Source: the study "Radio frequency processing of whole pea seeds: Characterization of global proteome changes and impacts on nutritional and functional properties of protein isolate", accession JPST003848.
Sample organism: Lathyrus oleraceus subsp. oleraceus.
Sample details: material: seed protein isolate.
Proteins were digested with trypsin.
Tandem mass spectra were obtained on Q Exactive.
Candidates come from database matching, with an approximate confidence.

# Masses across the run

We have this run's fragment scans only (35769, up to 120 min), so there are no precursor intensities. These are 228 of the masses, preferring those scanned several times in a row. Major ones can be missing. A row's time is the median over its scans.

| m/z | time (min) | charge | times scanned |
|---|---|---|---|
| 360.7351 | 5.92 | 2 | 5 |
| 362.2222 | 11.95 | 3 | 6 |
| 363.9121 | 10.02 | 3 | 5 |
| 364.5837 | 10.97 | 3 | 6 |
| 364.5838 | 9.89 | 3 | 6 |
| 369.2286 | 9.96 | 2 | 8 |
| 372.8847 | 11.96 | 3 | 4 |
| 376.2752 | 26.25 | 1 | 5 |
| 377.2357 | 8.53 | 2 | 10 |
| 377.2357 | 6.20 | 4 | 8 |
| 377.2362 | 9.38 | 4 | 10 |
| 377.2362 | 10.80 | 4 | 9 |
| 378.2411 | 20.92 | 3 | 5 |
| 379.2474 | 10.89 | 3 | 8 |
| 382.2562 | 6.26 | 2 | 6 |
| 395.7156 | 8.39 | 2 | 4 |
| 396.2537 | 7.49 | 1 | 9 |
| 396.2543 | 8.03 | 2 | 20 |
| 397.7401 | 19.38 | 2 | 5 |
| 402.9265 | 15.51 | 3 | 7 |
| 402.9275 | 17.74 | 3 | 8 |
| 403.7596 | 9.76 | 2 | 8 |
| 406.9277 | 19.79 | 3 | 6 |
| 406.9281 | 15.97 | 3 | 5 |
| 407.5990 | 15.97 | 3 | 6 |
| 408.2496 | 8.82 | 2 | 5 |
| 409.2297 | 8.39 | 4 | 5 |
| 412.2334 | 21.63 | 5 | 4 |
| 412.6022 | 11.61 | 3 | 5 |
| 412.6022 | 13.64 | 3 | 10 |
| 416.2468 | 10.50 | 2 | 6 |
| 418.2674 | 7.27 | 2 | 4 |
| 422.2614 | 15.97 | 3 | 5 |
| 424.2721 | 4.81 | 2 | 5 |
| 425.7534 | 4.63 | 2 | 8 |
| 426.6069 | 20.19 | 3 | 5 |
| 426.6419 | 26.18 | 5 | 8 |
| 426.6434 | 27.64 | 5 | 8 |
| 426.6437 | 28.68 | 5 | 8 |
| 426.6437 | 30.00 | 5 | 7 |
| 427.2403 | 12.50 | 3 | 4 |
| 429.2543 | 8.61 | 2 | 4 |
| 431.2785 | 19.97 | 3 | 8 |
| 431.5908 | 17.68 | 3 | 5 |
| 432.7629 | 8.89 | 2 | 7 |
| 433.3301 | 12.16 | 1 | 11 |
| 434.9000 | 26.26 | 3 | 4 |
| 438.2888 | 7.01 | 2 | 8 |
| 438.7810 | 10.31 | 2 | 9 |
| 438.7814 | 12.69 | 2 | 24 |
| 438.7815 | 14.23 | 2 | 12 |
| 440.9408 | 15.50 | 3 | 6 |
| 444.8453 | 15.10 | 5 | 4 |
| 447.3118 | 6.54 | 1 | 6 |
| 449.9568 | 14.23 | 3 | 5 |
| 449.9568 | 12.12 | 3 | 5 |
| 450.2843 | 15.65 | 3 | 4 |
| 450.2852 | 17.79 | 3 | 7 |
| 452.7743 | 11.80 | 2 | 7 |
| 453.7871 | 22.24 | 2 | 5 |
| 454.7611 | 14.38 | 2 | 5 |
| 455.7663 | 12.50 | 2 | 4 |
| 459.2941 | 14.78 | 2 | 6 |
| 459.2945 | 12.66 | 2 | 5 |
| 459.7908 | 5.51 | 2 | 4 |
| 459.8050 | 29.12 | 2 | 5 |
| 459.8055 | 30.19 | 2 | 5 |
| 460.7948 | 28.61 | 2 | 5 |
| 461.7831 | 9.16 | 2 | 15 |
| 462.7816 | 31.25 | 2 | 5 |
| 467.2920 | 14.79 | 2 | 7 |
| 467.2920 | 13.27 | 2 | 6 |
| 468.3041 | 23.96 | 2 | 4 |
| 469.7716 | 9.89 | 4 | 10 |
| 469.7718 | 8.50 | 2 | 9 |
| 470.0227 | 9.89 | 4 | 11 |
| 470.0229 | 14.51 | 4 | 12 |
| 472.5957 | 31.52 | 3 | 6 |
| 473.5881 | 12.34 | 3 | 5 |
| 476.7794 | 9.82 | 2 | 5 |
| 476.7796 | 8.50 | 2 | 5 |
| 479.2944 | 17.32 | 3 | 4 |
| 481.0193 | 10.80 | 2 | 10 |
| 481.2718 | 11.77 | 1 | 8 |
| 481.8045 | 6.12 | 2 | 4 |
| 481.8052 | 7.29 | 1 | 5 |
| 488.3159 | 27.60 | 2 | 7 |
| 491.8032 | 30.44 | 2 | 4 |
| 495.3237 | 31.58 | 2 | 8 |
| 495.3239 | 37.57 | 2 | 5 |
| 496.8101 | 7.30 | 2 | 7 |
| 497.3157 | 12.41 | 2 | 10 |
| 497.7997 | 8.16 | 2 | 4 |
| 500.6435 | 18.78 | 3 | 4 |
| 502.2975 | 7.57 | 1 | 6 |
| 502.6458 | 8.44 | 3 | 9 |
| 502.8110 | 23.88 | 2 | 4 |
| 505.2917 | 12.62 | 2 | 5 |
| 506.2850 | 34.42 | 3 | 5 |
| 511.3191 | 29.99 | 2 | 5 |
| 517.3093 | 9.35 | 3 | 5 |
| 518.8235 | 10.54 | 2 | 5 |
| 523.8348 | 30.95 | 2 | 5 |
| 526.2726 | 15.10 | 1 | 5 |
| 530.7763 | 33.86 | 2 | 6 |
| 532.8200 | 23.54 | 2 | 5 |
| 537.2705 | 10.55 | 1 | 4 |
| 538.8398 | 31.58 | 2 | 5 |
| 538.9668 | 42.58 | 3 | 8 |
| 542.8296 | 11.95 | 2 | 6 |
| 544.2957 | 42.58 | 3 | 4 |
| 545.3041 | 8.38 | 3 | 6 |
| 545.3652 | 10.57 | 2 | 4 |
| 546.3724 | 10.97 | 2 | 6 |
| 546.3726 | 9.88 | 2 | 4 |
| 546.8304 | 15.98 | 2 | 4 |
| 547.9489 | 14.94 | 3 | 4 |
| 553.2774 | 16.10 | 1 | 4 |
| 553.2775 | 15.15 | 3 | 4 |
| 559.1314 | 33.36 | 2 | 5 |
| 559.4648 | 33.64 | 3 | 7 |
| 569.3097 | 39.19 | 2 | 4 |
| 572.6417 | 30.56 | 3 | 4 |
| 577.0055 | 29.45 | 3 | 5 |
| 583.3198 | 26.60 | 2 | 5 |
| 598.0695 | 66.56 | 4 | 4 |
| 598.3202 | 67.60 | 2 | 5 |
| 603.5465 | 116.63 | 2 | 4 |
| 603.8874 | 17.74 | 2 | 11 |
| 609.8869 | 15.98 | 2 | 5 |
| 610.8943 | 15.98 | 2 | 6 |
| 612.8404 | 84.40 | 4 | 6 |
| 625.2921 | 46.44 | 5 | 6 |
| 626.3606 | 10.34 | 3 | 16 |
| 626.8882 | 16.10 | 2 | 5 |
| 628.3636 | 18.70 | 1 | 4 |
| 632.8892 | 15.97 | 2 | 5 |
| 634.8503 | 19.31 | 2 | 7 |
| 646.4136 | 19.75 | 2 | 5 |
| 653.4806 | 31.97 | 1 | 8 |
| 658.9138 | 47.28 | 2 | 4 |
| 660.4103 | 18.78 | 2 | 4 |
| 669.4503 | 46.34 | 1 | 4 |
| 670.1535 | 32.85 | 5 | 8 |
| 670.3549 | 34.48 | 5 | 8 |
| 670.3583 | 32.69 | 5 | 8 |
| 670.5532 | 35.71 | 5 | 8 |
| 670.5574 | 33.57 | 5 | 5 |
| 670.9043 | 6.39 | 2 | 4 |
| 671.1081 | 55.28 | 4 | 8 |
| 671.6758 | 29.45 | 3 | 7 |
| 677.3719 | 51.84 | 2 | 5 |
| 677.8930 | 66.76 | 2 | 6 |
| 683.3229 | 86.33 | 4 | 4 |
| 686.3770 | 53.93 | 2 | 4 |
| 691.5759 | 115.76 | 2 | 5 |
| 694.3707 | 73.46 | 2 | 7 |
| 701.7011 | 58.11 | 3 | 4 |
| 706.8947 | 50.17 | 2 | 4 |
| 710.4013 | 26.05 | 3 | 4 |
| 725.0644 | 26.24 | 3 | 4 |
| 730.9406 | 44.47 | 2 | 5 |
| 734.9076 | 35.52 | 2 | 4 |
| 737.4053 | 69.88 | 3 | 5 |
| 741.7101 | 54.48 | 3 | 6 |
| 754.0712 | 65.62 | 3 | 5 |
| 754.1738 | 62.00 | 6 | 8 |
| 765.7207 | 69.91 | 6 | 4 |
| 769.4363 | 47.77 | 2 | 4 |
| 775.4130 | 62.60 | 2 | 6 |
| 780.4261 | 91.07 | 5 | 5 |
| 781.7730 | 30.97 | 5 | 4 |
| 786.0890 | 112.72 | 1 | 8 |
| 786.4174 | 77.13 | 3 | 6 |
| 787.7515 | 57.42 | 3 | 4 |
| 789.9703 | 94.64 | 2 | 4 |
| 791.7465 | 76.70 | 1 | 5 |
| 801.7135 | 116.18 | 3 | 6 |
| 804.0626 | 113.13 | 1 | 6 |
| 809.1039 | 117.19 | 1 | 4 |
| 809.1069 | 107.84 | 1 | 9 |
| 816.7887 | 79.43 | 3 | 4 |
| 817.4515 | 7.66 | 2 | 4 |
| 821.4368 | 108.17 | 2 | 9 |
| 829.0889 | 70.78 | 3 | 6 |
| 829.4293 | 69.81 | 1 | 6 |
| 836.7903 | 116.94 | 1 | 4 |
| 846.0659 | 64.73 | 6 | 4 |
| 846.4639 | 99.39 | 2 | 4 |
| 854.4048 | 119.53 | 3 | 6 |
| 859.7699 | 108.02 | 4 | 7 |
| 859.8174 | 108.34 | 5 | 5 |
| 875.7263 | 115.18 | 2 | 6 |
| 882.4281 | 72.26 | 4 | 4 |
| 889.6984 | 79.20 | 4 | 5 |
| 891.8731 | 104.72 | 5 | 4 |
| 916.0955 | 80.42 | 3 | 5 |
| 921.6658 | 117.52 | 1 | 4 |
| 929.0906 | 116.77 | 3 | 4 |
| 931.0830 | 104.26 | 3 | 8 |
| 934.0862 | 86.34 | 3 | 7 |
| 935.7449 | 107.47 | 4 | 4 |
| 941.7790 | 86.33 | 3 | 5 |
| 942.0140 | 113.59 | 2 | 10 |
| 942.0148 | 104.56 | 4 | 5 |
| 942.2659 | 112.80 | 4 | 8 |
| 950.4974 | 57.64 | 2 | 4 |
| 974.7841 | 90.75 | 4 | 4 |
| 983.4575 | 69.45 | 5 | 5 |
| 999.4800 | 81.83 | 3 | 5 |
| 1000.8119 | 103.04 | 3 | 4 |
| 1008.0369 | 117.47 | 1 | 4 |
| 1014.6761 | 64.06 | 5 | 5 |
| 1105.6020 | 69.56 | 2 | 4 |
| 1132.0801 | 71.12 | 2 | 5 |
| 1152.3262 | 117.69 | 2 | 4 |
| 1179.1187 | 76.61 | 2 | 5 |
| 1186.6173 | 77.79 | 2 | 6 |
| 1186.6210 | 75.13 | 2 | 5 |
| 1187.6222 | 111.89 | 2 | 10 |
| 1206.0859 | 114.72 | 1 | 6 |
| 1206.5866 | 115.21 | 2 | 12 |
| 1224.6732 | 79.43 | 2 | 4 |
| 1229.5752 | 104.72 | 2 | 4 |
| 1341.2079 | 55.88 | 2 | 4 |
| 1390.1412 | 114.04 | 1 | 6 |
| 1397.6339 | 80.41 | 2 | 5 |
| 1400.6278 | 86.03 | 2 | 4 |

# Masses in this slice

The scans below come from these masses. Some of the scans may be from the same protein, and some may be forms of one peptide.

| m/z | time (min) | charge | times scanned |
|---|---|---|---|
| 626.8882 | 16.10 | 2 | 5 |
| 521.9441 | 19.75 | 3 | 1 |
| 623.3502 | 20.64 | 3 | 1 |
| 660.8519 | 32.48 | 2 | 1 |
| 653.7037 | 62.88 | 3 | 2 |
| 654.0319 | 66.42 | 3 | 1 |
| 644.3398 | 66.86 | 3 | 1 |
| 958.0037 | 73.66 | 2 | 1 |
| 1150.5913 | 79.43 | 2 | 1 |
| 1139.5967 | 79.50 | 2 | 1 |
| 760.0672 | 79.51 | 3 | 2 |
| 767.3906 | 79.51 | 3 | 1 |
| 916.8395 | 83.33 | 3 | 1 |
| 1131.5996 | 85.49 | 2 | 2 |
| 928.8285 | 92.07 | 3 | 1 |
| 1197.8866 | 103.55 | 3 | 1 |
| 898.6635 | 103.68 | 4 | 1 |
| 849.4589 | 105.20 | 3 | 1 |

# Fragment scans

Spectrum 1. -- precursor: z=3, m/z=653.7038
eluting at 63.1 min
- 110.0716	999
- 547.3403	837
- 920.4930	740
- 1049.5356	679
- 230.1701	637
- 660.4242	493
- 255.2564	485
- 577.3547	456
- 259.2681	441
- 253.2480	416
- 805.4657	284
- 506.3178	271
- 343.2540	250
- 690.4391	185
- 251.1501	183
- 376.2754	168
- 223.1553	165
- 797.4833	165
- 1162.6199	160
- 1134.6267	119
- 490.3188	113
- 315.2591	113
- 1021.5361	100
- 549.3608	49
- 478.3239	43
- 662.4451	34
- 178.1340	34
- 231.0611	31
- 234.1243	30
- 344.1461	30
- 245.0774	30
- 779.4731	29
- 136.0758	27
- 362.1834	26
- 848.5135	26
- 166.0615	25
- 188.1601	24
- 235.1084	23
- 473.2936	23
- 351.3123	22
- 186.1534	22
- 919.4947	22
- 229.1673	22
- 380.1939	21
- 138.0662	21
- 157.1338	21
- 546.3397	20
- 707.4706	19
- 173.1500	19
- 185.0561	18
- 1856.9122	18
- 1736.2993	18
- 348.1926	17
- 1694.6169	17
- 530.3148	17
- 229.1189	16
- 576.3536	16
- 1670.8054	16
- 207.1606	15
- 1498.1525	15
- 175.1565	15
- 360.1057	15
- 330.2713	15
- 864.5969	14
Interpreted peaks:
m/z 376.2754: y1+
m/z 490.3188: y2+
m/z 547.3403: y3+
m/z 660.4242: y4+
m/z 797.4833: y5+
m/z 343.2540: b1+
m/z 506.3178: b2+
m/z 577.3547: b3+
m/z 690.4391: b4+
m/z 805.4657: b5+
m/z 920.4930: b6+
m/z 1049.5356: b7+
m/z 1162.6199: b8+
m/z 473.2936: y2-NH3+
m/z 530.3148: y3-NH3+
m/z 315.2591: a1+
m/z 478.3239: a2+
m/z 549.3608: a3+
m/z 662.4451: a4+
m/z 1021.5361: a7+
m/z 1134.6267: a8+
m/z 223.1553: int. LH-CO
m/z 229.1189: int. LD
m/z 231.0611: int. DD
m/z 235.1084: int. YA
m/z 245.0774: int. DE
m/z 251.1501: int. LH
m/z 344.1461: int. LDD
m/z 348.1926: int. YAL
m/z 360.1057: int. DDE
m/z 362.1834: int. ELH-H2O
m/z 380.1939: int. ELH
m/z 110.0716: imm. H
m/z 136.0758: imm. Y
m/z 230.1701: tag ion
Leading candidate: [TMT6plex]-LYALDDELHLGNK[TMT6plex]
P(correct): 99%

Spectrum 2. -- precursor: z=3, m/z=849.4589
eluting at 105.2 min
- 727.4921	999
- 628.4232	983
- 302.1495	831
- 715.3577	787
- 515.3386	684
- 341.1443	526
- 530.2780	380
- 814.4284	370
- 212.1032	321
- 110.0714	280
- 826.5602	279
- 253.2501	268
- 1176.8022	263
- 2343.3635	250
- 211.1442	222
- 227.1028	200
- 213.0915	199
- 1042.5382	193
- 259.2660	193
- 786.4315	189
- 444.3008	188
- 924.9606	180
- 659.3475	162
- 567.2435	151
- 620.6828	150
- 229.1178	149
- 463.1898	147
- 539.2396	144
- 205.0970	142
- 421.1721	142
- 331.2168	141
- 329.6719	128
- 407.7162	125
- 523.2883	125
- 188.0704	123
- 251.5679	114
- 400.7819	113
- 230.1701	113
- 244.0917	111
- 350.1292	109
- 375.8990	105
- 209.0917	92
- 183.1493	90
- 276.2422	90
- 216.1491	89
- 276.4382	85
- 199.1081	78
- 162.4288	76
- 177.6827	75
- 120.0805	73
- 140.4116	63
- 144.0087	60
Interpreted peaks:
m/z 205.0970: y1+
m/z 302.1495: y2+
m/z 331.2168: b1+
m/z 444.3008: b2+
m/z 515.3386: b3+
m/z 628.4232: b4+
m/z 727.4921: b5+
m/z 826.5602: b6+
m/z 341.1443: int. EPN
m/z 567.2435: int. PEPNE
m/z 230.1701: tag ion
Leading candidate: [TMT6plex]-TLAIVVEDIDAPEPNEPLVPW
P(correct): 90%

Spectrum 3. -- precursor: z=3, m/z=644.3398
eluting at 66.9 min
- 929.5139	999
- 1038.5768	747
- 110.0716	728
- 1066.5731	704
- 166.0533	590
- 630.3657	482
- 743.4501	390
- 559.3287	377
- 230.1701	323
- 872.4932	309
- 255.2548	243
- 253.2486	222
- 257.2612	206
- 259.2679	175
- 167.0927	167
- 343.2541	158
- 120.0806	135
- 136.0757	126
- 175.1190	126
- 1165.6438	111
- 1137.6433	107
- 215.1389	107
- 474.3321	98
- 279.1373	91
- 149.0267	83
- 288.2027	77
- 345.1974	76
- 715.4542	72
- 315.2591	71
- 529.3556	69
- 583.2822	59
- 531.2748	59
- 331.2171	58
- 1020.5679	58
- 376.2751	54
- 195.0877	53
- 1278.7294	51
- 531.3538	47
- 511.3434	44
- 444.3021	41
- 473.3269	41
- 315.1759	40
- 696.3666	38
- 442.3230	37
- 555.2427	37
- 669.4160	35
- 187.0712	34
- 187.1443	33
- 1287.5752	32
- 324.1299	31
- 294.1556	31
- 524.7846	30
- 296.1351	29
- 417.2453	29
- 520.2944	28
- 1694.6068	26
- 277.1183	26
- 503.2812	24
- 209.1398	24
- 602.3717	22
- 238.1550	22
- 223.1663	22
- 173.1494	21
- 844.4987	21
Interpreted peaks:
m/z 166.0533: y1+
m/z 279.1373: y2+
m/z 331.2171: b1+
m/z 444.3021: b2+
m/z 559.3287: b3+
m/z 630.3657: b4+
m/z 743.4501: b5+
m/z 872.4932: b6+
m/z 929.5139: b7+
m/z 1066.5731: b8+
m/z 1165.6438: b9+
m/z 1278.7294: b10+
m/z 215.1389: y2-CH4SO+
m/z 524.7846: b8-H2O++
m/z 602.3717: a4+
m/z 715.4542: a5+
m/z 844.4987: a6+
m/z 1038.5768: a8+
m/z 1137.6433: a9+
m/z 167.0927: int. GH-CO
m/z 187.0712: int. DA
m/z 195.0877: int. GH
m/z 294.1556: int. GHV
m/z 324.1299: int. EGH
m/z 110.0716: imm. H
m/z 230.1701: tag ion
Leading candidate: [TMT6plex]-TLDAIEGHVLGESTLM[Oxidation]
P(correct): 99%

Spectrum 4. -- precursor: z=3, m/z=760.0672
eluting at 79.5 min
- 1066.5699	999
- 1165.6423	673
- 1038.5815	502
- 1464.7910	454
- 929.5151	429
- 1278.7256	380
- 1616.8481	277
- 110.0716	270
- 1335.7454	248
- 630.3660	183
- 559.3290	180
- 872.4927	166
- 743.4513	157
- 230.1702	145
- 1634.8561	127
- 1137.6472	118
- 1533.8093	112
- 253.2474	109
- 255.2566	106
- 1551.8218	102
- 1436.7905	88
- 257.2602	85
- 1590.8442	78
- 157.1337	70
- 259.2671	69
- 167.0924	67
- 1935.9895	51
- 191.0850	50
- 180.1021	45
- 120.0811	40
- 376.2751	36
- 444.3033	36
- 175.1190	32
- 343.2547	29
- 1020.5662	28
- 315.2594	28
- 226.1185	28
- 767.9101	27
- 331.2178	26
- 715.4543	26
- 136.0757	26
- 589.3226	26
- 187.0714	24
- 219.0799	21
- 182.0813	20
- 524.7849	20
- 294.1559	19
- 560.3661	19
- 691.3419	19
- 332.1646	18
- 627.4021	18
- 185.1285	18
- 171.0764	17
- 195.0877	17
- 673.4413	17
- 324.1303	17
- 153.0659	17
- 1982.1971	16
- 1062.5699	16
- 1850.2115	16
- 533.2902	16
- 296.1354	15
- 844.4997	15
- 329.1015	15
Compared with scan 3, the neutral mass is about 347.18 Da heavier. Shared peaks include that scan's b3+, b4+, b5+, b6+, b7+, b8+, b9+ and b10+.
Interpreted peaks:
m/z 182.0813: y1+
m/z 331.2178: b1+
m/z 444.3033: b2+
m/z 559.3290: b3+
m/z 630.3660: b4+
m/z 743.4513: b5+
m/z 872.4927: b6+
m/z 929.5151: b7+
m/z 1066.5699: b8+
m/z 1165.6423: b9+
m/z 1278.7256: b10+
m/z 1335.7454: b11+
m/z 1464.7910: b12+
m/z 1551.8218: b13+
m/z 524.7849: b8-H2O++
m/z 1533.8093: b13-H2O+
m/z 1634.8561: b14-H2O+
m/z 715.4543: a5+
m/z 844.4997: a6+
m/z 1038.5815: a8+
m/z 1137.6472: a9+
m/z 1436.7905: a12+
m/z 157.1337: int. AI-CO
m/z 167.0924: int. GH-CO
m/z 185.1285: int. AI
m/z 187.0714: int. DA
m/z 191.0850: int. M[Oxidation]A-CO
m/z 195.0877: int. GH
m/z 219.0799: int. M[Oxidation]A
m/z 294.1559: int. GHV
m/z 324.1303: int. EGH
m/z 332.1646: int. LM[Oxidation]A
m/z 110.0716: imm. H
m/z 136.0757: imm. Y
m/z 230.1702: tag ion
Leading candidate: [TMT6plex]-TLDAIEGHVLGESTLM[Oxidation]AIY
P(correct): 99%

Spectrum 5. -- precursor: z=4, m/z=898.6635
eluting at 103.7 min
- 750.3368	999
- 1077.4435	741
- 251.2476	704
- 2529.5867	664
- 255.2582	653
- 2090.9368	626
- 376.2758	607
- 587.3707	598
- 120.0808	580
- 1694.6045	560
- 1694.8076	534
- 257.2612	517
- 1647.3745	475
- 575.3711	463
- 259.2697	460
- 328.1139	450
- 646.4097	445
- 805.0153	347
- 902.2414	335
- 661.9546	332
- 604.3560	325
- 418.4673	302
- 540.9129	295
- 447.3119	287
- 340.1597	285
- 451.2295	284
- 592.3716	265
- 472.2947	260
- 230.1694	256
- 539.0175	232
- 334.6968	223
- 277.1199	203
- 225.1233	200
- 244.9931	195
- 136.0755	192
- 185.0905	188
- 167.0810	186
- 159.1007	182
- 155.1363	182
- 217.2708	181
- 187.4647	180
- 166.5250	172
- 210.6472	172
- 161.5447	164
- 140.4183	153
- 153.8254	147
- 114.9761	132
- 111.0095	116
Interpreted peaks:
m/z 376.2758: y1+
m/z 447.3119: y2+
m/z 575.3711: y4+
m/z 646.4097: y5+
m/z 472.2947: b2+
m/z 750.3368: b4+
m/z 1077.4435: b7+
m/z 328.1139: int. PDD
m/z 120.0808: imm. F
m/z 230.1694: tag ion
Leading candidate: [+229.1629]-LEC[+45.9877]EPDDIC[+45.9877]DFELQAC[+45.9877]DTQPSLIAGAAK[+229.1629]
P(correct): 90%

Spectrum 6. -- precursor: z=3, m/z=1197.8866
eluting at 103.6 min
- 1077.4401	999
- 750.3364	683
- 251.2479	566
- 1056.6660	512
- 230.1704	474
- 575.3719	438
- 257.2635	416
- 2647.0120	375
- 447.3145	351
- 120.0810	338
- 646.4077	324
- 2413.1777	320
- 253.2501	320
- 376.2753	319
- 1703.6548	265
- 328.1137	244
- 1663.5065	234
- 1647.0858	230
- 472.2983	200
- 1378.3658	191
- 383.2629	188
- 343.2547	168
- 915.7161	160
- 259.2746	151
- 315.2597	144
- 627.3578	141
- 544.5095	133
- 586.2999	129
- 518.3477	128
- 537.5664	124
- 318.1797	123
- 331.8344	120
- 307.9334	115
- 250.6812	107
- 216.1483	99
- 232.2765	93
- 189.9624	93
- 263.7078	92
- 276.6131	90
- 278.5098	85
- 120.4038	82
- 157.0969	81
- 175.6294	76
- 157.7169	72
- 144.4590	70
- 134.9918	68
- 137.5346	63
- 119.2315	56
The same neutral mass as scan 5, in a different charge state and at about the same time. The peaks in common include that scan's b2+, b4+, b7+, y1+, y2+, y4+ and y5+.
Interpreted peaks:
m/z 376.2753: y1+
m/z 447.3145: y2+
m/z 518.3477: y3+
m/z 575.3719: y4+
m/z 646.4077: y5+
m/z 1056.6660: y9+
m/z 343.2547: b1+
m/z 472.2983: b2+
m/z 750.3364: b4+
m/z 1077.4401: b7+
m/z 315.2597: a1+
m/z 328.1137: int. PDD
m/z 120.0810: imm. F
m/z 230.1704: tag ion
Leading candidate: [+229.1629]-LEC[+45.9877]EPDDIC[+45.9877]DFELQAC[+45.9877]DTQPSLIAGAAK[+229.1629]
P(correct): 90%

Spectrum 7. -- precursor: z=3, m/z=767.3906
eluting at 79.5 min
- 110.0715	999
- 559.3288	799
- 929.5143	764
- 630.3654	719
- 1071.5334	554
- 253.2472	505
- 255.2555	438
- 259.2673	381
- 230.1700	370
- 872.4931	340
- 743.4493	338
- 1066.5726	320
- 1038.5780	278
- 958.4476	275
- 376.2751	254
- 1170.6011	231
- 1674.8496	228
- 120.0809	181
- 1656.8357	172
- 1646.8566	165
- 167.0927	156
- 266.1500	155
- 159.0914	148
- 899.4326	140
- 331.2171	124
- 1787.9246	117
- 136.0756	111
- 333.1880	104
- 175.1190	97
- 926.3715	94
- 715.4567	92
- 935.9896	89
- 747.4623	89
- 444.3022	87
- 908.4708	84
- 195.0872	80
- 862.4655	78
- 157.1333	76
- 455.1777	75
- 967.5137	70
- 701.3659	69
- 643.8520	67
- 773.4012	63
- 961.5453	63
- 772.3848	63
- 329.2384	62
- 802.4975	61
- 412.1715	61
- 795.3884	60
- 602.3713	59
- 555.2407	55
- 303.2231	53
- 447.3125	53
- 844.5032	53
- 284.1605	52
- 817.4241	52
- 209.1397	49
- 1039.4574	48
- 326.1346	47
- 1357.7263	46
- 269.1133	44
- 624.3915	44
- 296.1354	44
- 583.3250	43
Against scan 4, this peptide measures about 21.97 Da heavier. Recurring here: that scan's b1+, b2+, b3+, b4+, b5+, b6+, b7+ and b8+.
Interpreted peaks:
m/z 331.2171: b1+
m/z 444.3022: b2+
m/z 559.3288: b3+
m/z 630.3654: b4+
m/z 743.4493: b5+
m/z 872.4931: b6+
m/z 929.5143: b7+
m/z 1066.5726: b8+
m/z 583.3250: b9++
m/z 1674.8496: b14+
m/z 1787.9246: b15+
m/z 958.4476: y9-CH4SO+
m/z 1071.5334: y10-CH4SO+
m/z 1170.6011: y11-CH4SO+
m/z 1656.8357: b14-H2O+
m/z 303.2231: a1+
m/z 602.3713: a4+
m/z 715.4567: a5+
m/z 844.5032: a6+
m/z 1038.5780: a8+
m/z 1646.8566: a14+
m/z 167.0927: int. GH-CO
m/z 195.0872: int. GH
m/z 110.0715: imm. H
m/z 136.0756: imm. Y
m/z 230.1700: tag ion
Leading candidate: [TMT6plex]-TLDAIEGHVLGESTLM[Oxidation]AIY plus a sodium ion in place of a proton (+21.982 Da), site not determined
P(correct): 90%

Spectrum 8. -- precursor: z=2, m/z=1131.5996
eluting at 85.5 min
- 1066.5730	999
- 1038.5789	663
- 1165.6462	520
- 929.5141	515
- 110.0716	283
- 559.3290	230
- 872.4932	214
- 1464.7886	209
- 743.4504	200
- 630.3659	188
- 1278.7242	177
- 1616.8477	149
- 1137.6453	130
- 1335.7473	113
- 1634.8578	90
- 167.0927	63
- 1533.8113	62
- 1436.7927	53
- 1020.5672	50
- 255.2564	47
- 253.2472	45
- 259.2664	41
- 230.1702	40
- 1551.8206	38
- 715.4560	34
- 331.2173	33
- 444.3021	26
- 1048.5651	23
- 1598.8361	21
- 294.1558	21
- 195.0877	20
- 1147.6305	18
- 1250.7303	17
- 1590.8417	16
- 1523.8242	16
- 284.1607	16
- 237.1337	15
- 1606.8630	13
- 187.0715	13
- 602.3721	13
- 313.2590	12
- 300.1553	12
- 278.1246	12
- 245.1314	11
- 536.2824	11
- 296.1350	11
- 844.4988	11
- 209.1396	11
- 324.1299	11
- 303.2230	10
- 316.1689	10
Compared with scan 4, this peptide measures about 16.00 Da lighter. Recurring here: scan 4's b6+, b7+, b8+, b9+, b10+, b11+, b12+ and b13+.
Interpreted peaks:
m/z 331.2173: b1+
m/z 444.3021: b2+
m/z 559.3290: b3+
m/z 630.3659: b4+
m/z 743.4504: b5+
m/z 872.4932: b6+
m/z 929.5141: b7+
m/z 1066.5730: b8+
m/z 1165.6462: b9+
m/z 1278.7242: b10+
m/z 1335.7473: b11+
m/z 1464.7886: b12+
m/z 1551.8206: b13+
m/z 1048.5651: b8-H2O+
m/z 1147.6305: b9-H2O+
m/z 1533.8113: b13-H2O+
m/z 1634.8578: b14-H2O+
m/z 303.2230: a1+
m/z 602.3721: a4+
m/z 715.4560: a5+
m/z 844.4988: a6+
m/z 1038.5789: a8+
m/z 1137.6453: a9+
m/z 1250.7303: a10+
m/z 1436.7927: a12+
m/z 1523.8242: a13+
m/z 167.0927: int. GH-CO
m/z 187.0715: int. DA
m/z 195.0877: int. GH
m/z 209.1396: int. HV-CO
m/z 237.1337: int. HV
m/z 245.1314: int. LM
m/z 294.1558: int. GHV
m/z 300.1553: int. LDA
m/z 316.1689: int. LMA
m/z 324.1299: int. EGH
m/z 110.0716: imm. H
m/z 230.1702: tag ion
Leading candidate: [TMT6plex]-TLDAIEGHVLGESTLMAIY
P(correct): 99%

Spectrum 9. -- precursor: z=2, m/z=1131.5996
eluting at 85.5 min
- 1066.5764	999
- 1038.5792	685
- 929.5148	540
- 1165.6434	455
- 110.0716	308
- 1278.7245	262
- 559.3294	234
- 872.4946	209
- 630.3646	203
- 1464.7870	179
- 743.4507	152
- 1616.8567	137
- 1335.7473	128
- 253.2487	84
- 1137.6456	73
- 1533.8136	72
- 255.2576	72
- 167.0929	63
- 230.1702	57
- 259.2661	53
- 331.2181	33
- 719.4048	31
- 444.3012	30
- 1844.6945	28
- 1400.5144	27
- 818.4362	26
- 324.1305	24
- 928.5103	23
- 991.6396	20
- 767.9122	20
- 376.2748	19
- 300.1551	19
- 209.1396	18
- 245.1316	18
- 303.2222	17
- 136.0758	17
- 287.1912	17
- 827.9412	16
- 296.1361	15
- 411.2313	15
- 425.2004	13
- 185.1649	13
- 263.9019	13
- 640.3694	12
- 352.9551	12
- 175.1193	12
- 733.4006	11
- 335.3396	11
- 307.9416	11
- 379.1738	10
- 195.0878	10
The same precursor as scan 8 and at about the same time. The peaks in common include that scan's b5+, b6+, b7+, b8+, b9+, b10+, b11+ and b12+.
Interpreted peaks:
m/z 331.2181: b1+
m/z 444.3012: b2+
m/z 559.3294: b3+
m/z 630.3646: b4+
m/z 743.4507: b5+
m/z 872.4946: b6+
m/z 929.5148: b7+
m/z 1066.5764: b8+
m/z 1165.6434: b9+
m/z 1278.7245: b10+
m/z 1335.7473: b11+
m/z 1464.7870: b12+
m/z 1533.8136: b13-H2O+
m/z 303.2222: a1+
m/z 1038.5792: a8+
m/z 1137.6456: a9+
m/z 167.0929: int. GH-CO
m/z 195.0878: int. GH
m/z 245.1316: int. LM
m/z 300.1551: int. LDA
m/z 324.1305: int. EGH
m/z 110.0716: imm. H
m/z 136.0758: imm. Y
m/z 230.1702: tag ion
Leading candidate: [TMT6plex]-TLDAIEGHVLGESTLMAIY
P(correct): 99%

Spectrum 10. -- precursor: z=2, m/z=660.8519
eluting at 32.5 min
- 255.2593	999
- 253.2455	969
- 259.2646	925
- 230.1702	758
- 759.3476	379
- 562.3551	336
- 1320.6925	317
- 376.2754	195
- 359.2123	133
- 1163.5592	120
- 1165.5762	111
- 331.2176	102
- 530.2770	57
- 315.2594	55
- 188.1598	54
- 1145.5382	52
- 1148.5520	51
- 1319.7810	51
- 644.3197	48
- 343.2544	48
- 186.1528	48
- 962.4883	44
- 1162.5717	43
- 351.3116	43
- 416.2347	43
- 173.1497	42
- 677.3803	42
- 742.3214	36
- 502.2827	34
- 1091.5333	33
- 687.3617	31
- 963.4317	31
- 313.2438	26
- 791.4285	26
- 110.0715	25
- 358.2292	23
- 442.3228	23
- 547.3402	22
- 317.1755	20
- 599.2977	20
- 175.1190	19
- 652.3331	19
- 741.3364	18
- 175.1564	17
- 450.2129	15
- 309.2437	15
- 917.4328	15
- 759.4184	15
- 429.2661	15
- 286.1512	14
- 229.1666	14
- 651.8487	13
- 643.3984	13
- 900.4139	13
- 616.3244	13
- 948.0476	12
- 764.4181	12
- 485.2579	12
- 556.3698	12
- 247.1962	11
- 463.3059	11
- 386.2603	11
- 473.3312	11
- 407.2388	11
Interpreted peaks:
m/z 376.2754: y1+
m/z 562.3551: y2+
m/z 677.3803: y3+
m/z 791.4285: y4+
m/z 962.4883: y6+
m/z 359.2123: b1+
m/z 416.2347: b2+
m/z 530.2770: b3+
m/z 644.3197: b4+
m/z 759.3476: b5+
m/z 741.3364: b5-H2O+
m/z 742.3214: b5-NH3+
m/z 331.2176: a1+
m/z 502.2827: a3+
m/z 616.3244: a4+
m/z 651.8487: prec-H2O++
m/z 652.3331: prec-NH3++
m/z 1320.6925: prec+
m/z 230.1702: tag ion
Leading candidate: [TMT6plex]-EGNNDWK[TMT6plex]
P(correct): 99%

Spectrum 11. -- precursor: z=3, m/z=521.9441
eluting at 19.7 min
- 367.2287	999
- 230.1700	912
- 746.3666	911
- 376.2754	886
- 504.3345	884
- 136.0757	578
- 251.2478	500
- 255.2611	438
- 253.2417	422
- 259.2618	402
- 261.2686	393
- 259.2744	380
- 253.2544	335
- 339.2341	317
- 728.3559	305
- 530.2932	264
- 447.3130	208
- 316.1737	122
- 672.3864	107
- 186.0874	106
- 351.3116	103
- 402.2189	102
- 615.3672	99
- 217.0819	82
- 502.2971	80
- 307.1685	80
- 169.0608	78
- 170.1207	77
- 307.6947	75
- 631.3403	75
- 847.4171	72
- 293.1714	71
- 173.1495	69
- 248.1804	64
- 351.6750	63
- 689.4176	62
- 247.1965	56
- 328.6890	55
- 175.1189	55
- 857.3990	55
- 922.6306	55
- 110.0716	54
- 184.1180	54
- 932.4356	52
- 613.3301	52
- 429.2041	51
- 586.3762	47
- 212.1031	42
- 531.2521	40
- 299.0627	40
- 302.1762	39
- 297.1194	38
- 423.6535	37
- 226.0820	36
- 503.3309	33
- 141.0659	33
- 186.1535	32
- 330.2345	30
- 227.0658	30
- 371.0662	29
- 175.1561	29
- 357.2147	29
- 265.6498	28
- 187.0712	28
Interpreted peaks:
m/z 376.2754: y1+
m/z 447.3130: y2+
m/z 504.3345: y3+
m/z 689.4176: y5+
m/z 367.2287: b1+
m/z 184.1180: b1++
m/z 530.2932: b2+
m/z 265.6498: b2++
m/z 631.3403: b3+
m/z 316.1737: b3++
m/z 746.3666: b4+
m/z 932.4356: b6+
m/z 615.3672: y4-NH3+
m/z 672.3864: y5-NH3+
m/z 613.3301: b3-H2O+
m/z 307.1685: b3-H2O++
m/z 728.3559: b4-H2O+
m/z 857.3990: b5-H2O+
m/z 429.2041: b5-H2O++
m/z 339.2341: a1+
m/z 502.2971: a2+
m/z 169.0608: int. EG-H2O
m/z 186.0874: int. GQ
m/z 187.0712: int. EG
m/z 217.0819: int. TD
m/z 110.0716: imm. H
m/z 136.0757: imm. Y
m/z 230.1700: tag ion
Leading candidate: [TMT6plex]-HYTDEGQGAK[TMT6plex]
P(correct): 99%

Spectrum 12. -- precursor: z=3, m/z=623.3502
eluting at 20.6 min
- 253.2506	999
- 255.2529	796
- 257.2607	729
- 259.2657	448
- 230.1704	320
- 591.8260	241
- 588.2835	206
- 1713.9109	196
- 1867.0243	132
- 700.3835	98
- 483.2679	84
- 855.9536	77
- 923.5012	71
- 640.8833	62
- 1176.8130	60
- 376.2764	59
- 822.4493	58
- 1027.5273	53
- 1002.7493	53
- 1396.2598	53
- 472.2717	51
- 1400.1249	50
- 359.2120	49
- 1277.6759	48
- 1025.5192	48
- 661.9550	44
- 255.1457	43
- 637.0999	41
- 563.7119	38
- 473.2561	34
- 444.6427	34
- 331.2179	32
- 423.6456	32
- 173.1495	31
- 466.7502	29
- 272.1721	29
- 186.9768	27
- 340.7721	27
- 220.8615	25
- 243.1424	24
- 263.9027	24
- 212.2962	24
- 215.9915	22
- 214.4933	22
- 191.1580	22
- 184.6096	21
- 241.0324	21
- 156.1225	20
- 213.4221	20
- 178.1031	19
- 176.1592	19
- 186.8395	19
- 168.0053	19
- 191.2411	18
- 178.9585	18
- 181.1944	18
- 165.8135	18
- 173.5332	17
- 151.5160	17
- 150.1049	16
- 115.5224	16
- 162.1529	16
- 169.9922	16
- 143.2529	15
Interpreted peaks:
m/z 376.2764: y1+
m/z 822.4493: y6+
m/z 923.5012: y7+
m/z 640.8833: y8++
m/z 359.2120: b1+
m/z 473.2561: b2+
m/z 588.2835: b3+
m/z 1277.6759: b8+
m/z 331.2179: a1+
m/z 230.1704: tag ion
Leading candidate: [TMT6plex]-ENDK[TMT6plex]TGSSNTK[TMT6plex]
P(correct): 90%

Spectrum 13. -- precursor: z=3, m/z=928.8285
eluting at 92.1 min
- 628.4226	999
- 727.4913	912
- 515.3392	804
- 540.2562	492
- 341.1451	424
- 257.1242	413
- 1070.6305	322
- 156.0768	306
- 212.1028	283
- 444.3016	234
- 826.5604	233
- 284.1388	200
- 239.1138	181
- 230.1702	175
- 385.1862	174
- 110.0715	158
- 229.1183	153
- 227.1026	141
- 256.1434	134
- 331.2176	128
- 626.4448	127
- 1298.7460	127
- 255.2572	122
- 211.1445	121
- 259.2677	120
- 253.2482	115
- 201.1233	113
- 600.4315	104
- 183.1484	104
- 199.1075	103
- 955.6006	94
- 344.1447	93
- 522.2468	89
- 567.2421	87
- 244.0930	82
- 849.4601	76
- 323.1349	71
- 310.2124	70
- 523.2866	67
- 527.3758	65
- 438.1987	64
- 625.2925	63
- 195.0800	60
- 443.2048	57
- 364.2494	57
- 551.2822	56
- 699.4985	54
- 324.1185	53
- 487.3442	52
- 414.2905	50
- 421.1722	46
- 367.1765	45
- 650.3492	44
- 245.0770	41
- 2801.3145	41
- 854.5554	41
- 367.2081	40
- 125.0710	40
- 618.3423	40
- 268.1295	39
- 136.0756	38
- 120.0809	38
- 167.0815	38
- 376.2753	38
Relative to scan 2, this peptide measures about 238.11 Da heavier. Shared peaks include scan 2's b1+, b2+, b3+, b4+, b5+ and b6+. Moved by the same mass: scan 2's y1+ to 443.2048 (y3+ here), y2+ to 540.2562 (y4+ here).
Interpreted peaks:
m/z 156.0768: y1+
m/z 257.1242: y2+
m/z 443.2048: y3+
m/z 540.2562: y4+
m/z 849.4601: y7+
m/z 331.2176: b1+
m/z 444.3016: b2+
m/z 515.3392: b3+
m/z 628.4226: b4+
m/z 727.4913: b5+
m/z 826.5604: b6+
m/z 955.6006: b7+
m/z 1070.6305: b8+
m/z 1298.7460: b10+
m/z 239.1138: y2-H2O+
m/z 522.2468: y4-H2O+
m/z 487.3442: a3+
m/z 600.4315: a4+
m/z 699.4985: a5+
m/z 183.1484: int. PL-CO
m/z 199.1075: int. PE-CO
m/z 201.1233: int. VE-CO
m/z 211.1445: int. PL
m/z 212.1028: int. PN
m/z 227.1026: int. PE
m/z 229.1183: int. VE
m/z 244.0930: int. NE
m/z 245.0770: int. ED
m/z 256.1434: int. PW-CO
m/z 284.1388: int. PW
m/z 310.2124: int. PLV
m/z 323.1349: int. EPN-H2O
m/z 341.1451: int. EPN
m/z 344.1447: int. VED
m/z 367.1765: int. PWT-H2O
m/z 385.1862: int. PWT
m/z 438.1987: int. PEPN
m/z 551.2822: int. PNEPL
m/z 567.2421: int. PEPNE
m/z 650.3492: int. PNEPLV
m/z 110.0715: imm. H
m/z 230.1702: tag ion
Leading candidate: [TMT6plex]-TLAIVVEDIDAPEPNEPLVPWTH
P(correct): 99%

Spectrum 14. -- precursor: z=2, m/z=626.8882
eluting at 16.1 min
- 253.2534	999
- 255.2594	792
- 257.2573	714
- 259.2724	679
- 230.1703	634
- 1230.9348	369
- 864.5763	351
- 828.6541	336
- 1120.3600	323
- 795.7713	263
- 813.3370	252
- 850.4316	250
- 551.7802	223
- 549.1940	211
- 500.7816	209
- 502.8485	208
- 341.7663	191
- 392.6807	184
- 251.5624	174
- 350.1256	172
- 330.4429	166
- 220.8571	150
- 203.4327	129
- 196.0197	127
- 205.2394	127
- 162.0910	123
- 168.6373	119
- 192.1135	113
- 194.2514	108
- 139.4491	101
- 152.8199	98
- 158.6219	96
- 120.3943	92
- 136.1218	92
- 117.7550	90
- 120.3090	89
Interpreted peaks: nothing assigned
Leading candidate: not identified

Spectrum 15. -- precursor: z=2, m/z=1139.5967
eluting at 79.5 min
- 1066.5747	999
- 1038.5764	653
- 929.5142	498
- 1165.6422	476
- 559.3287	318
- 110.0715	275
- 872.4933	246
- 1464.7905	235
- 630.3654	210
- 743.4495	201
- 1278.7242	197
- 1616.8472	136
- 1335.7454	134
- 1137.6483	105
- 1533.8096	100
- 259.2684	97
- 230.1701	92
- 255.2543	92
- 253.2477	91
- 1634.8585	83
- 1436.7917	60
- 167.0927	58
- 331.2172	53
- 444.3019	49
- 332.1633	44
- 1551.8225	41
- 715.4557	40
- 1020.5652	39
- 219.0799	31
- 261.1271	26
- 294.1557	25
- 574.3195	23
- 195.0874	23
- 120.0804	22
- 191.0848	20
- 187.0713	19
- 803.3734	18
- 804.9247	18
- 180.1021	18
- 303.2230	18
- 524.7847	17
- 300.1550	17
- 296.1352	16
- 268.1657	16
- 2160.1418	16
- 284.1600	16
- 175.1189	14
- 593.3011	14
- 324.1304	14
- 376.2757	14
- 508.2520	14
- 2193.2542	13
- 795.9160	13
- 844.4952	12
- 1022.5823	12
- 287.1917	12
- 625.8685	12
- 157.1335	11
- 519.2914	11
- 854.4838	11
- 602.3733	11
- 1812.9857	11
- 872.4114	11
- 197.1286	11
Same neutral mass as scan 4, at another charge and at about the same time. Recurring here: that scan's b6+, b7+, b8+, b9+, b10+, b11+, b12+ and b13+.
Interpreted peaks:
m/z 331.2172: b1+
m/z 444.3019: b2+
m/z 559.3287: b3+
m/z 630.3654: b4+
m/z 743.4495: b5+
m/z 872.4933: b6+
m/z 929.5142: b7+
m/z 1066.5747: b8+
m/z 1165.6422: b9+
m/z 1278.7242: b10+
m/z 1335.7454: b11+
m/z 1464.7905: b12+
m/z 1551.8225: b13+
m/z 854.4838: b6-H2O+
m/z 574.3195: b9-H2O++
m/z 1533.8096: b13-H2O+
m/z 1634.8585: b14-H2O+
m/z 303.2230: a1+
m/z 602.3733: a4+
m/z 715.4557: a5+
m/z 844.4952: a6+
m/z 1038.5764: a8+
m/z 1137.6483: a9+
m/z 1436.7917: a12+
m/z 167.0927: int. GH-CO
m/z 187.0713: int. DA
m/z 191.0848: int. M[Oxidation]A-CO
m/z 195.0874: int. GH
m/z 219.0799: int. M[Oxidation]A
m/z 261.1271: int. LM[Oxidation]
m/z 294.1557: int. GHV
m/z 300.1550: int. LDA
m/z 324.1304: int. EGH
m/z 332.1633: int. LM[Oxidation]A
m/z 110.0715: imm. H
m/z 230.1701: tag ion
Leading candidate: [TMT6plex]-TLDAIEGHVLGESTLM[Oxidation]AIY
P(correct): 99%

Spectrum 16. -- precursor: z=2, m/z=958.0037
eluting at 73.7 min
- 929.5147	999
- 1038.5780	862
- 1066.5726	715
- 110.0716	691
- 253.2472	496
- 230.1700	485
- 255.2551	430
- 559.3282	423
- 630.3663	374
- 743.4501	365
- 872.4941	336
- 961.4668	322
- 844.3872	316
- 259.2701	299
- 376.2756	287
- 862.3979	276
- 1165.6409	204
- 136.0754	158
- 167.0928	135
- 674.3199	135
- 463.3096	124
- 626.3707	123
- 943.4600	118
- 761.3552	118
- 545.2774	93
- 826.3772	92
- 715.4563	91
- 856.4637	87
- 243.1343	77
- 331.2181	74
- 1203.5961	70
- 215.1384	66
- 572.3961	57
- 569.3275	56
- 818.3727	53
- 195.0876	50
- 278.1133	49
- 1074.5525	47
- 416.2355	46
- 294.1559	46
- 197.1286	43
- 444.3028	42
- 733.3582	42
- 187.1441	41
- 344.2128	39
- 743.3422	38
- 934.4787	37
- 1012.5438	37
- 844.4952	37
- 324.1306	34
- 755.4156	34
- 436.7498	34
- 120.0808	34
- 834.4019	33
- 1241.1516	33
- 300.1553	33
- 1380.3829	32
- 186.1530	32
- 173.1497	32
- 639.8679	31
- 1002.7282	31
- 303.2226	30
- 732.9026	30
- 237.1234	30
Relative to scan 3, the neutral mass is about 16.00 Da lighter. The peaks in common include scan 3's b2+, b3+, b4+, b5+, b6+, b7+, b8+ and b9+.
Interpreted peaks:
m/z 331.2181: b1+
m/z 444.3028: b2+
m/z 559.3282: b3+
m/z 630.3663: b4+
m/z 743.4501: b5+
m/z 872.4941: b6+
m/z 929.5147: b7+
m/z 1066.5726: b8+
m/z 1165.6409: b9+
m/z 639.8679: b10++
m/z 732.9026: b12++
m/z 303.2226: a1+
m/z 715.4563: a5+
m/z 844.4952: a6+
m/z 1038.5780: a8+
m/z 167.0928: int. GH-CO
m/z 187.1441: int. TL-CO
m/z 195.0876: int. GH
m/z 197.1286: int. TL-H2O
m/z 215.1384: int. TL
m/z 243.1343: int. IE
m/z 294.1559: int. GHV
m/z 300.1553: int. LDA
m/z 324.1306: int. EGH
m/z 110.0716: imm. H
m/z 230.1700: tag ion
Leading candidate: [TMT6plex]-TLDAIEGHVLGESTLM
P(correct): 99%

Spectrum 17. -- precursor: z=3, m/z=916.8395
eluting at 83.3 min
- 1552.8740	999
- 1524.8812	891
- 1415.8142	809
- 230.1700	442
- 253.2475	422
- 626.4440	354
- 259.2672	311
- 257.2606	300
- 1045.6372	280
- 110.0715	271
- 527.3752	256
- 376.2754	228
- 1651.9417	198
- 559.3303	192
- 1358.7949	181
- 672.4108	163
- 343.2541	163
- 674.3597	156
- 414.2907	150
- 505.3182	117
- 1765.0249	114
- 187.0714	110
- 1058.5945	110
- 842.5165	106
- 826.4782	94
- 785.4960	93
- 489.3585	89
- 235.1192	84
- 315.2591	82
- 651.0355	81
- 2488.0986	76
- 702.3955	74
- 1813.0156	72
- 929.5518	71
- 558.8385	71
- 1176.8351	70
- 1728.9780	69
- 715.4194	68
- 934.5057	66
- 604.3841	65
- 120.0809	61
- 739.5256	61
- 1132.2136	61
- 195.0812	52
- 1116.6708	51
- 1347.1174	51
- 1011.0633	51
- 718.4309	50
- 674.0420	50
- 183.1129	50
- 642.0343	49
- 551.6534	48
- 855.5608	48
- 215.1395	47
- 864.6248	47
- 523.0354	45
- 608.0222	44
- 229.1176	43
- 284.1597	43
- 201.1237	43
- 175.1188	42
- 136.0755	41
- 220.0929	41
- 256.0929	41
Compared with scan 8, this peptide measures about 486.31 Da heavier. Shifted by that mass: that scan's b3+ to 1045.6372 (b5+ here), b4+ to 1116.6708 (b6+ here), b6+ to 1358.7949 (b8+ here), b7+ to 1415.8142 (b9+ here), b8+ to 1552.8740 (b10+ here).
Interpreted peaks:
m/z 1045.6372: b5+
m/z 1116.6708: b6+
m/z 558.8385: b6++
m/z 1358.7949: b8+
m/z 1415.8142: b9+
m/z 1552.8740: b10+
m/z 1651.9417: b11+
m/z 826.4782: b11++
m/z 1765.0249: b12+
m/z 1011.0633: b15-NH3++
m/z 1524.8812: a10+
m/z 110.0715: imm. H
m/z 136.0755: imm. Y
m/z 230.1700: tag ion
Leading candidate: [TMT6plex]-EK[TMT6plex]TLDAIEGHVLGESTLMAIY
P(correct): 90%

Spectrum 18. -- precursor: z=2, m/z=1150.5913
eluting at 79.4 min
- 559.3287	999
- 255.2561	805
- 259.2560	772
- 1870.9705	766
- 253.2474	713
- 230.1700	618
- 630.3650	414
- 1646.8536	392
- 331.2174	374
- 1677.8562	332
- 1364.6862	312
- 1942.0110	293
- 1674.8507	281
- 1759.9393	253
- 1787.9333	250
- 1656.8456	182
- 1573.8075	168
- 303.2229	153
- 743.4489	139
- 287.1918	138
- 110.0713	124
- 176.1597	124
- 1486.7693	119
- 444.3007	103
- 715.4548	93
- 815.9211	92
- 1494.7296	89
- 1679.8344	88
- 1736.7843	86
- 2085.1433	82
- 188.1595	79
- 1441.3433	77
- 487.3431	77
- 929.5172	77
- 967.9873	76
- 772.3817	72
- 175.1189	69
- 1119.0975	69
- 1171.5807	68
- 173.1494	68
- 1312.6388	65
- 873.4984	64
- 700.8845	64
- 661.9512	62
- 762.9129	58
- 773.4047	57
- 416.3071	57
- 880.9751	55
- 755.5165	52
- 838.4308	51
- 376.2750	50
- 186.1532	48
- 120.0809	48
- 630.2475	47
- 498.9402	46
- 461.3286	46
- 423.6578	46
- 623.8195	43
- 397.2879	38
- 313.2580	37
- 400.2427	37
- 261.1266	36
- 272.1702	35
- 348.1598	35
The same neutral mass as scan 7, in a different charge state and at about the same time. The peaks in common include scan 7's b1+, b2+, b3+, b4+, b5+, b7+, b14+ and b15+.
Interpreted peaks:
m/z 331.2174: b1+
m/z 444.3007: b2+
m/z 559.3287: b3+
m/z 630.3650: b4+
m/z 743.4489: b5+
m/z 929.5172: b7+
m/z 1486.7693: b12+
m/z 1573.8075: b13+
m/z 1674.8507: b14+
m/z 1787.9333: b15+
m/z 967.9873: b16++
m/z 1364.6862: y13-CH4SO+
m/z 1656.8456: b14-H2O+
m/z 1870.9705: b16-CH4SO+
m/z 1942.0110: b17-CH4SO+
m/z 303.2229: a1+
m/z 416.3071: a2+
m/z 715.4548: a5+
m/z 1646.8536: a14+
m/z 1759.9393: a15+
m/z 110.0713: imm. H
m/z 230.1700: tag ion
Leading candidate: [TMT6plex]-TLDAIEGHVLGESTLM[Oxidation]AIY with a sodium ion in place of a proton (+21.982 Da) (unlocalised)
P(correct): 90%

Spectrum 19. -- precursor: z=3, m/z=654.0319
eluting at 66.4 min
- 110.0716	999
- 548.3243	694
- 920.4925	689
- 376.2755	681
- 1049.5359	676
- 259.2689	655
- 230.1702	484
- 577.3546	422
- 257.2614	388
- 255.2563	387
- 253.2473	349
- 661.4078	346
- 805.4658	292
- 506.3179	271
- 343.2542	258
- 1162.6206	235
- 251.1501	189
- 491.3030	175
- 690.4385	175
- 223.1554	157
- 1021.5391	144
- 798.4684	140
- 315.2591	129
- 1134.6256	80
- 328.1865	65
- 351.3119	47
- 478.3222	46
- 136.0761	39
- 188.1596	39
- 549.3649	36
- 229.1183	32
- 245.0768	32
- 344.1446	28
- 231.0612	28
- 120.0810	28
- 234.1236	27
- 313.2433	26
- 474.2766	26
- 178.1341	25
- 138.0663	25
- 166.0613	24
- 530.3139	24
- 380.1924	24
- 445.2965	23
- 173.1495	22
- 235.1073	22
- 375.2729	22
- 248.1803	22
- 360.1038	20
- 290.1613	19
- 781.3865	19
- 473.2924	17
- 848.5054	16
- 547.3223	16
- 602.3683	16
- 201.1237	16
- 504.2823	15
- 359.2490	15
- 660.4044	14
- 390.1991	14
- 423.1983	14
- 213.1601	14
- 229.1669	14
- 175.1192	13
Against scan 1, this peptide measures about 0.98 Da heavier. The peaks in common include scan 1's b2+, b3+, b4+, b5+, b6+, b7+, b8+ and y1+. Shifted by that mass: that scan's y2+ to 491.3030, y3+ to 548.3243, y4+ to 661.4078, y5+ to 798.4684.
Interpreted peaks:
m/z 376.2755: y1+
m/z 491.3030: y2+
m/z 548.3243: y3+
m/z 661.4078: y4+
m/z 798.4684: y5+
m/z 343.2542: b1+
m/z 506.3179: b2+
m/z 577.3546: b3+
m/z 690.4385: b4+
m/z 805.4658: b5+
m/z 920.4925: b6+
m/z 1049.5359: b7+
m/z 1162.6206: b8+
m/z 359.2490: y1-NH3+
m/z 473.2924: y2-H2O+
m/z 474.2766: y2-NH3+
m/z 530.3139: y3-H2O+
m/z 315.2591: a1+
m/z 478.3222: a2+
m/z 549.3649: a3+
m/z 1021.5391: a7+
m/z 1134.6256: a8+
m/z 201.1237: int. LD-CO
m/z 223.1554: int. LH-CO
m/z 229.1183: int. LD
m/z 231.0612: int. DD
m/z 235.1073: int. YA
m/z 245.0768: int. DE
m/z 251.1501: int. LH
m/z 344.1446: int. LDD
m/z 360.1038: int. DDE
m/z 380.1924: int. ELH
m/z 423.1983: int. HLGN[Deamidated]
m/z 110.0716: imm. H
m/z 136.0761: imm. Y
m/z 230.1702: tag ion
Leading candidate: [TMT6plex]-LYALDDELHLGN[Deamidated]K[TMT6plex]
P(correct): 99%

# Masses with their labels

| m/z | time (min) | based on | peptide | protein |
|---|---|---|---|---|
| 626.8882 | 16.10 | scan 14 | no label | - |
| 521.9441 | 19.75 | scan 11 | [TMT6plex]-HYTDEGQGAK[TMT6plex] | Uncharacterized protein (A0A9D5A3S9) |
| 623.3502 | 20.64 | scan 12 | [TMT6plex]-ENDK[TMT6plex]TGSSNTK[TMT6plex] | Aspartyl aminopeptidase (A0A9D4WUR9) |
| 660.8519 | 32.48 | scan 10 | [TMT6plex]-EGNNDWK[TMT6plex] | Uncharacterized protein (A0A9D5A3S9) |
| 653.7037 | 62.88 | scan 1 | [TMT6plex]-LYALDDELHLGNK[TMT6plex] | Uncharacterized protein (A0A9D5A3S9) |
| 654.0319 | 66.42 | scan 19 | [TMT6plex]-LYALDDELHLGN[Deamidated]K[TMT6plex] | Uncharacterized protein (A0A9D5A3S9) |
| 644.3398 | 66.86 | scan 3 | [TMT6plex]-TLDAIEGHVLGESTLM[Oxidation] | Uncharacterized protein (A0A9D5A3S9) |
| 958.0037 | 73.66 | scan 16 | [TMT6plex]-TLDAIEGHVLGESTLM | Uncharacterized protein (A0A9D5A3S9) |
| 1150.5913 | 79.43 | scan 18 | [TMT6plex]-TLDAIEGHVLGESTLM[Oxidation]AIY with a sodium ion in place of a proton (+21.982 Da); the site is not settled | Uncharacterized protein (A0A9D5A3S9) |
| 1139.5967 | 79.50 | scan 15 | [TMT6plex]-TLDAIEGHVLGESTLM[Oxidation]AIY | Uncharacterized protein (A0A9D5A3S9) |
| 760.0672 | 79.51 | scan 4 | [TMT6plex]-TLDAIEGHVLGESTLM[Oxidation]AIY | Uncharacterized protein (A0A9D5A3S9) |
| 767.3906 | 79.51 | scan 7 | [TMT6plex]-TLDAIEGHVLGESTLM[Oxidation]AIY, carrying a sodium ion in place of a proton (+21.982 Da) at an undetermined site | Uncharacterized protein (A0A9D5A3S9) |
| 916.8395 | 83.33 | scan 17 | [TMT6plex]-EK[TMT6plex]TLDAIEGHVLGESTLMAIY | Uncharacterized protein (A0A9D5A3S9) |
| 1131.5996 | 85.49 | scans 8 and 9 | [TMT6plex]-TLDAIEGHVLGESTLMAIY | Uncharacterized protein (A0A9D5A3S9) |
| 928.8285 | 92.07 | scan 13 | [TMT6plex]-TLAIVVEDIDAPEPNEPLVPWTH | Uncharacterized protein (A0A9D5A3S9) |
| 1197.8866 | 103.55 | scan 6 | [+229.1629]-LEC[+45.9877]EPDDIC[+45.9877]DFELQAC[+45.9877]DTQPSLIAGAAK[+229.1629] | Aspartyl aminopeptidase (A0A9D4WUR9) |
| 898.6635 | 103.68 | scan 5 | [+229.1629]-LEC[+45.9877]EPDDIC[+45.9877]DFELQAC[+45.9877]DTQPSLIAGAAK[+229.1629] | Aspartyl aminopeptidase (A0A9D4WUR9) |
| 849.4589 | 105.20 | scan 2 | [TMT6plex]-TLAIVVEDIDAPEPNEPLVPW | Uncharacterized protein (A0A9D5A3S9) |

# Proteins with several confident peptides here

- Scans 1, 2, 3, 4, 7, 8, 9, 10, 11, 13, 15, 16, 17, 18 and 19: 8 peptides of Uncharacterized protein (KIW84_076665, A0A9D5A3S9). These scans cover residues 25-34, 52-74, 107-113, 133-145 and 149-169 of its 169 residues.
- Scans 5, 6 and 12: 2 peptides of Aspartyl aminopeptidase (KIW84_054054, A0A9D4WUR9). These scans cover residues 215-225 and 238-265 of its 487 residues.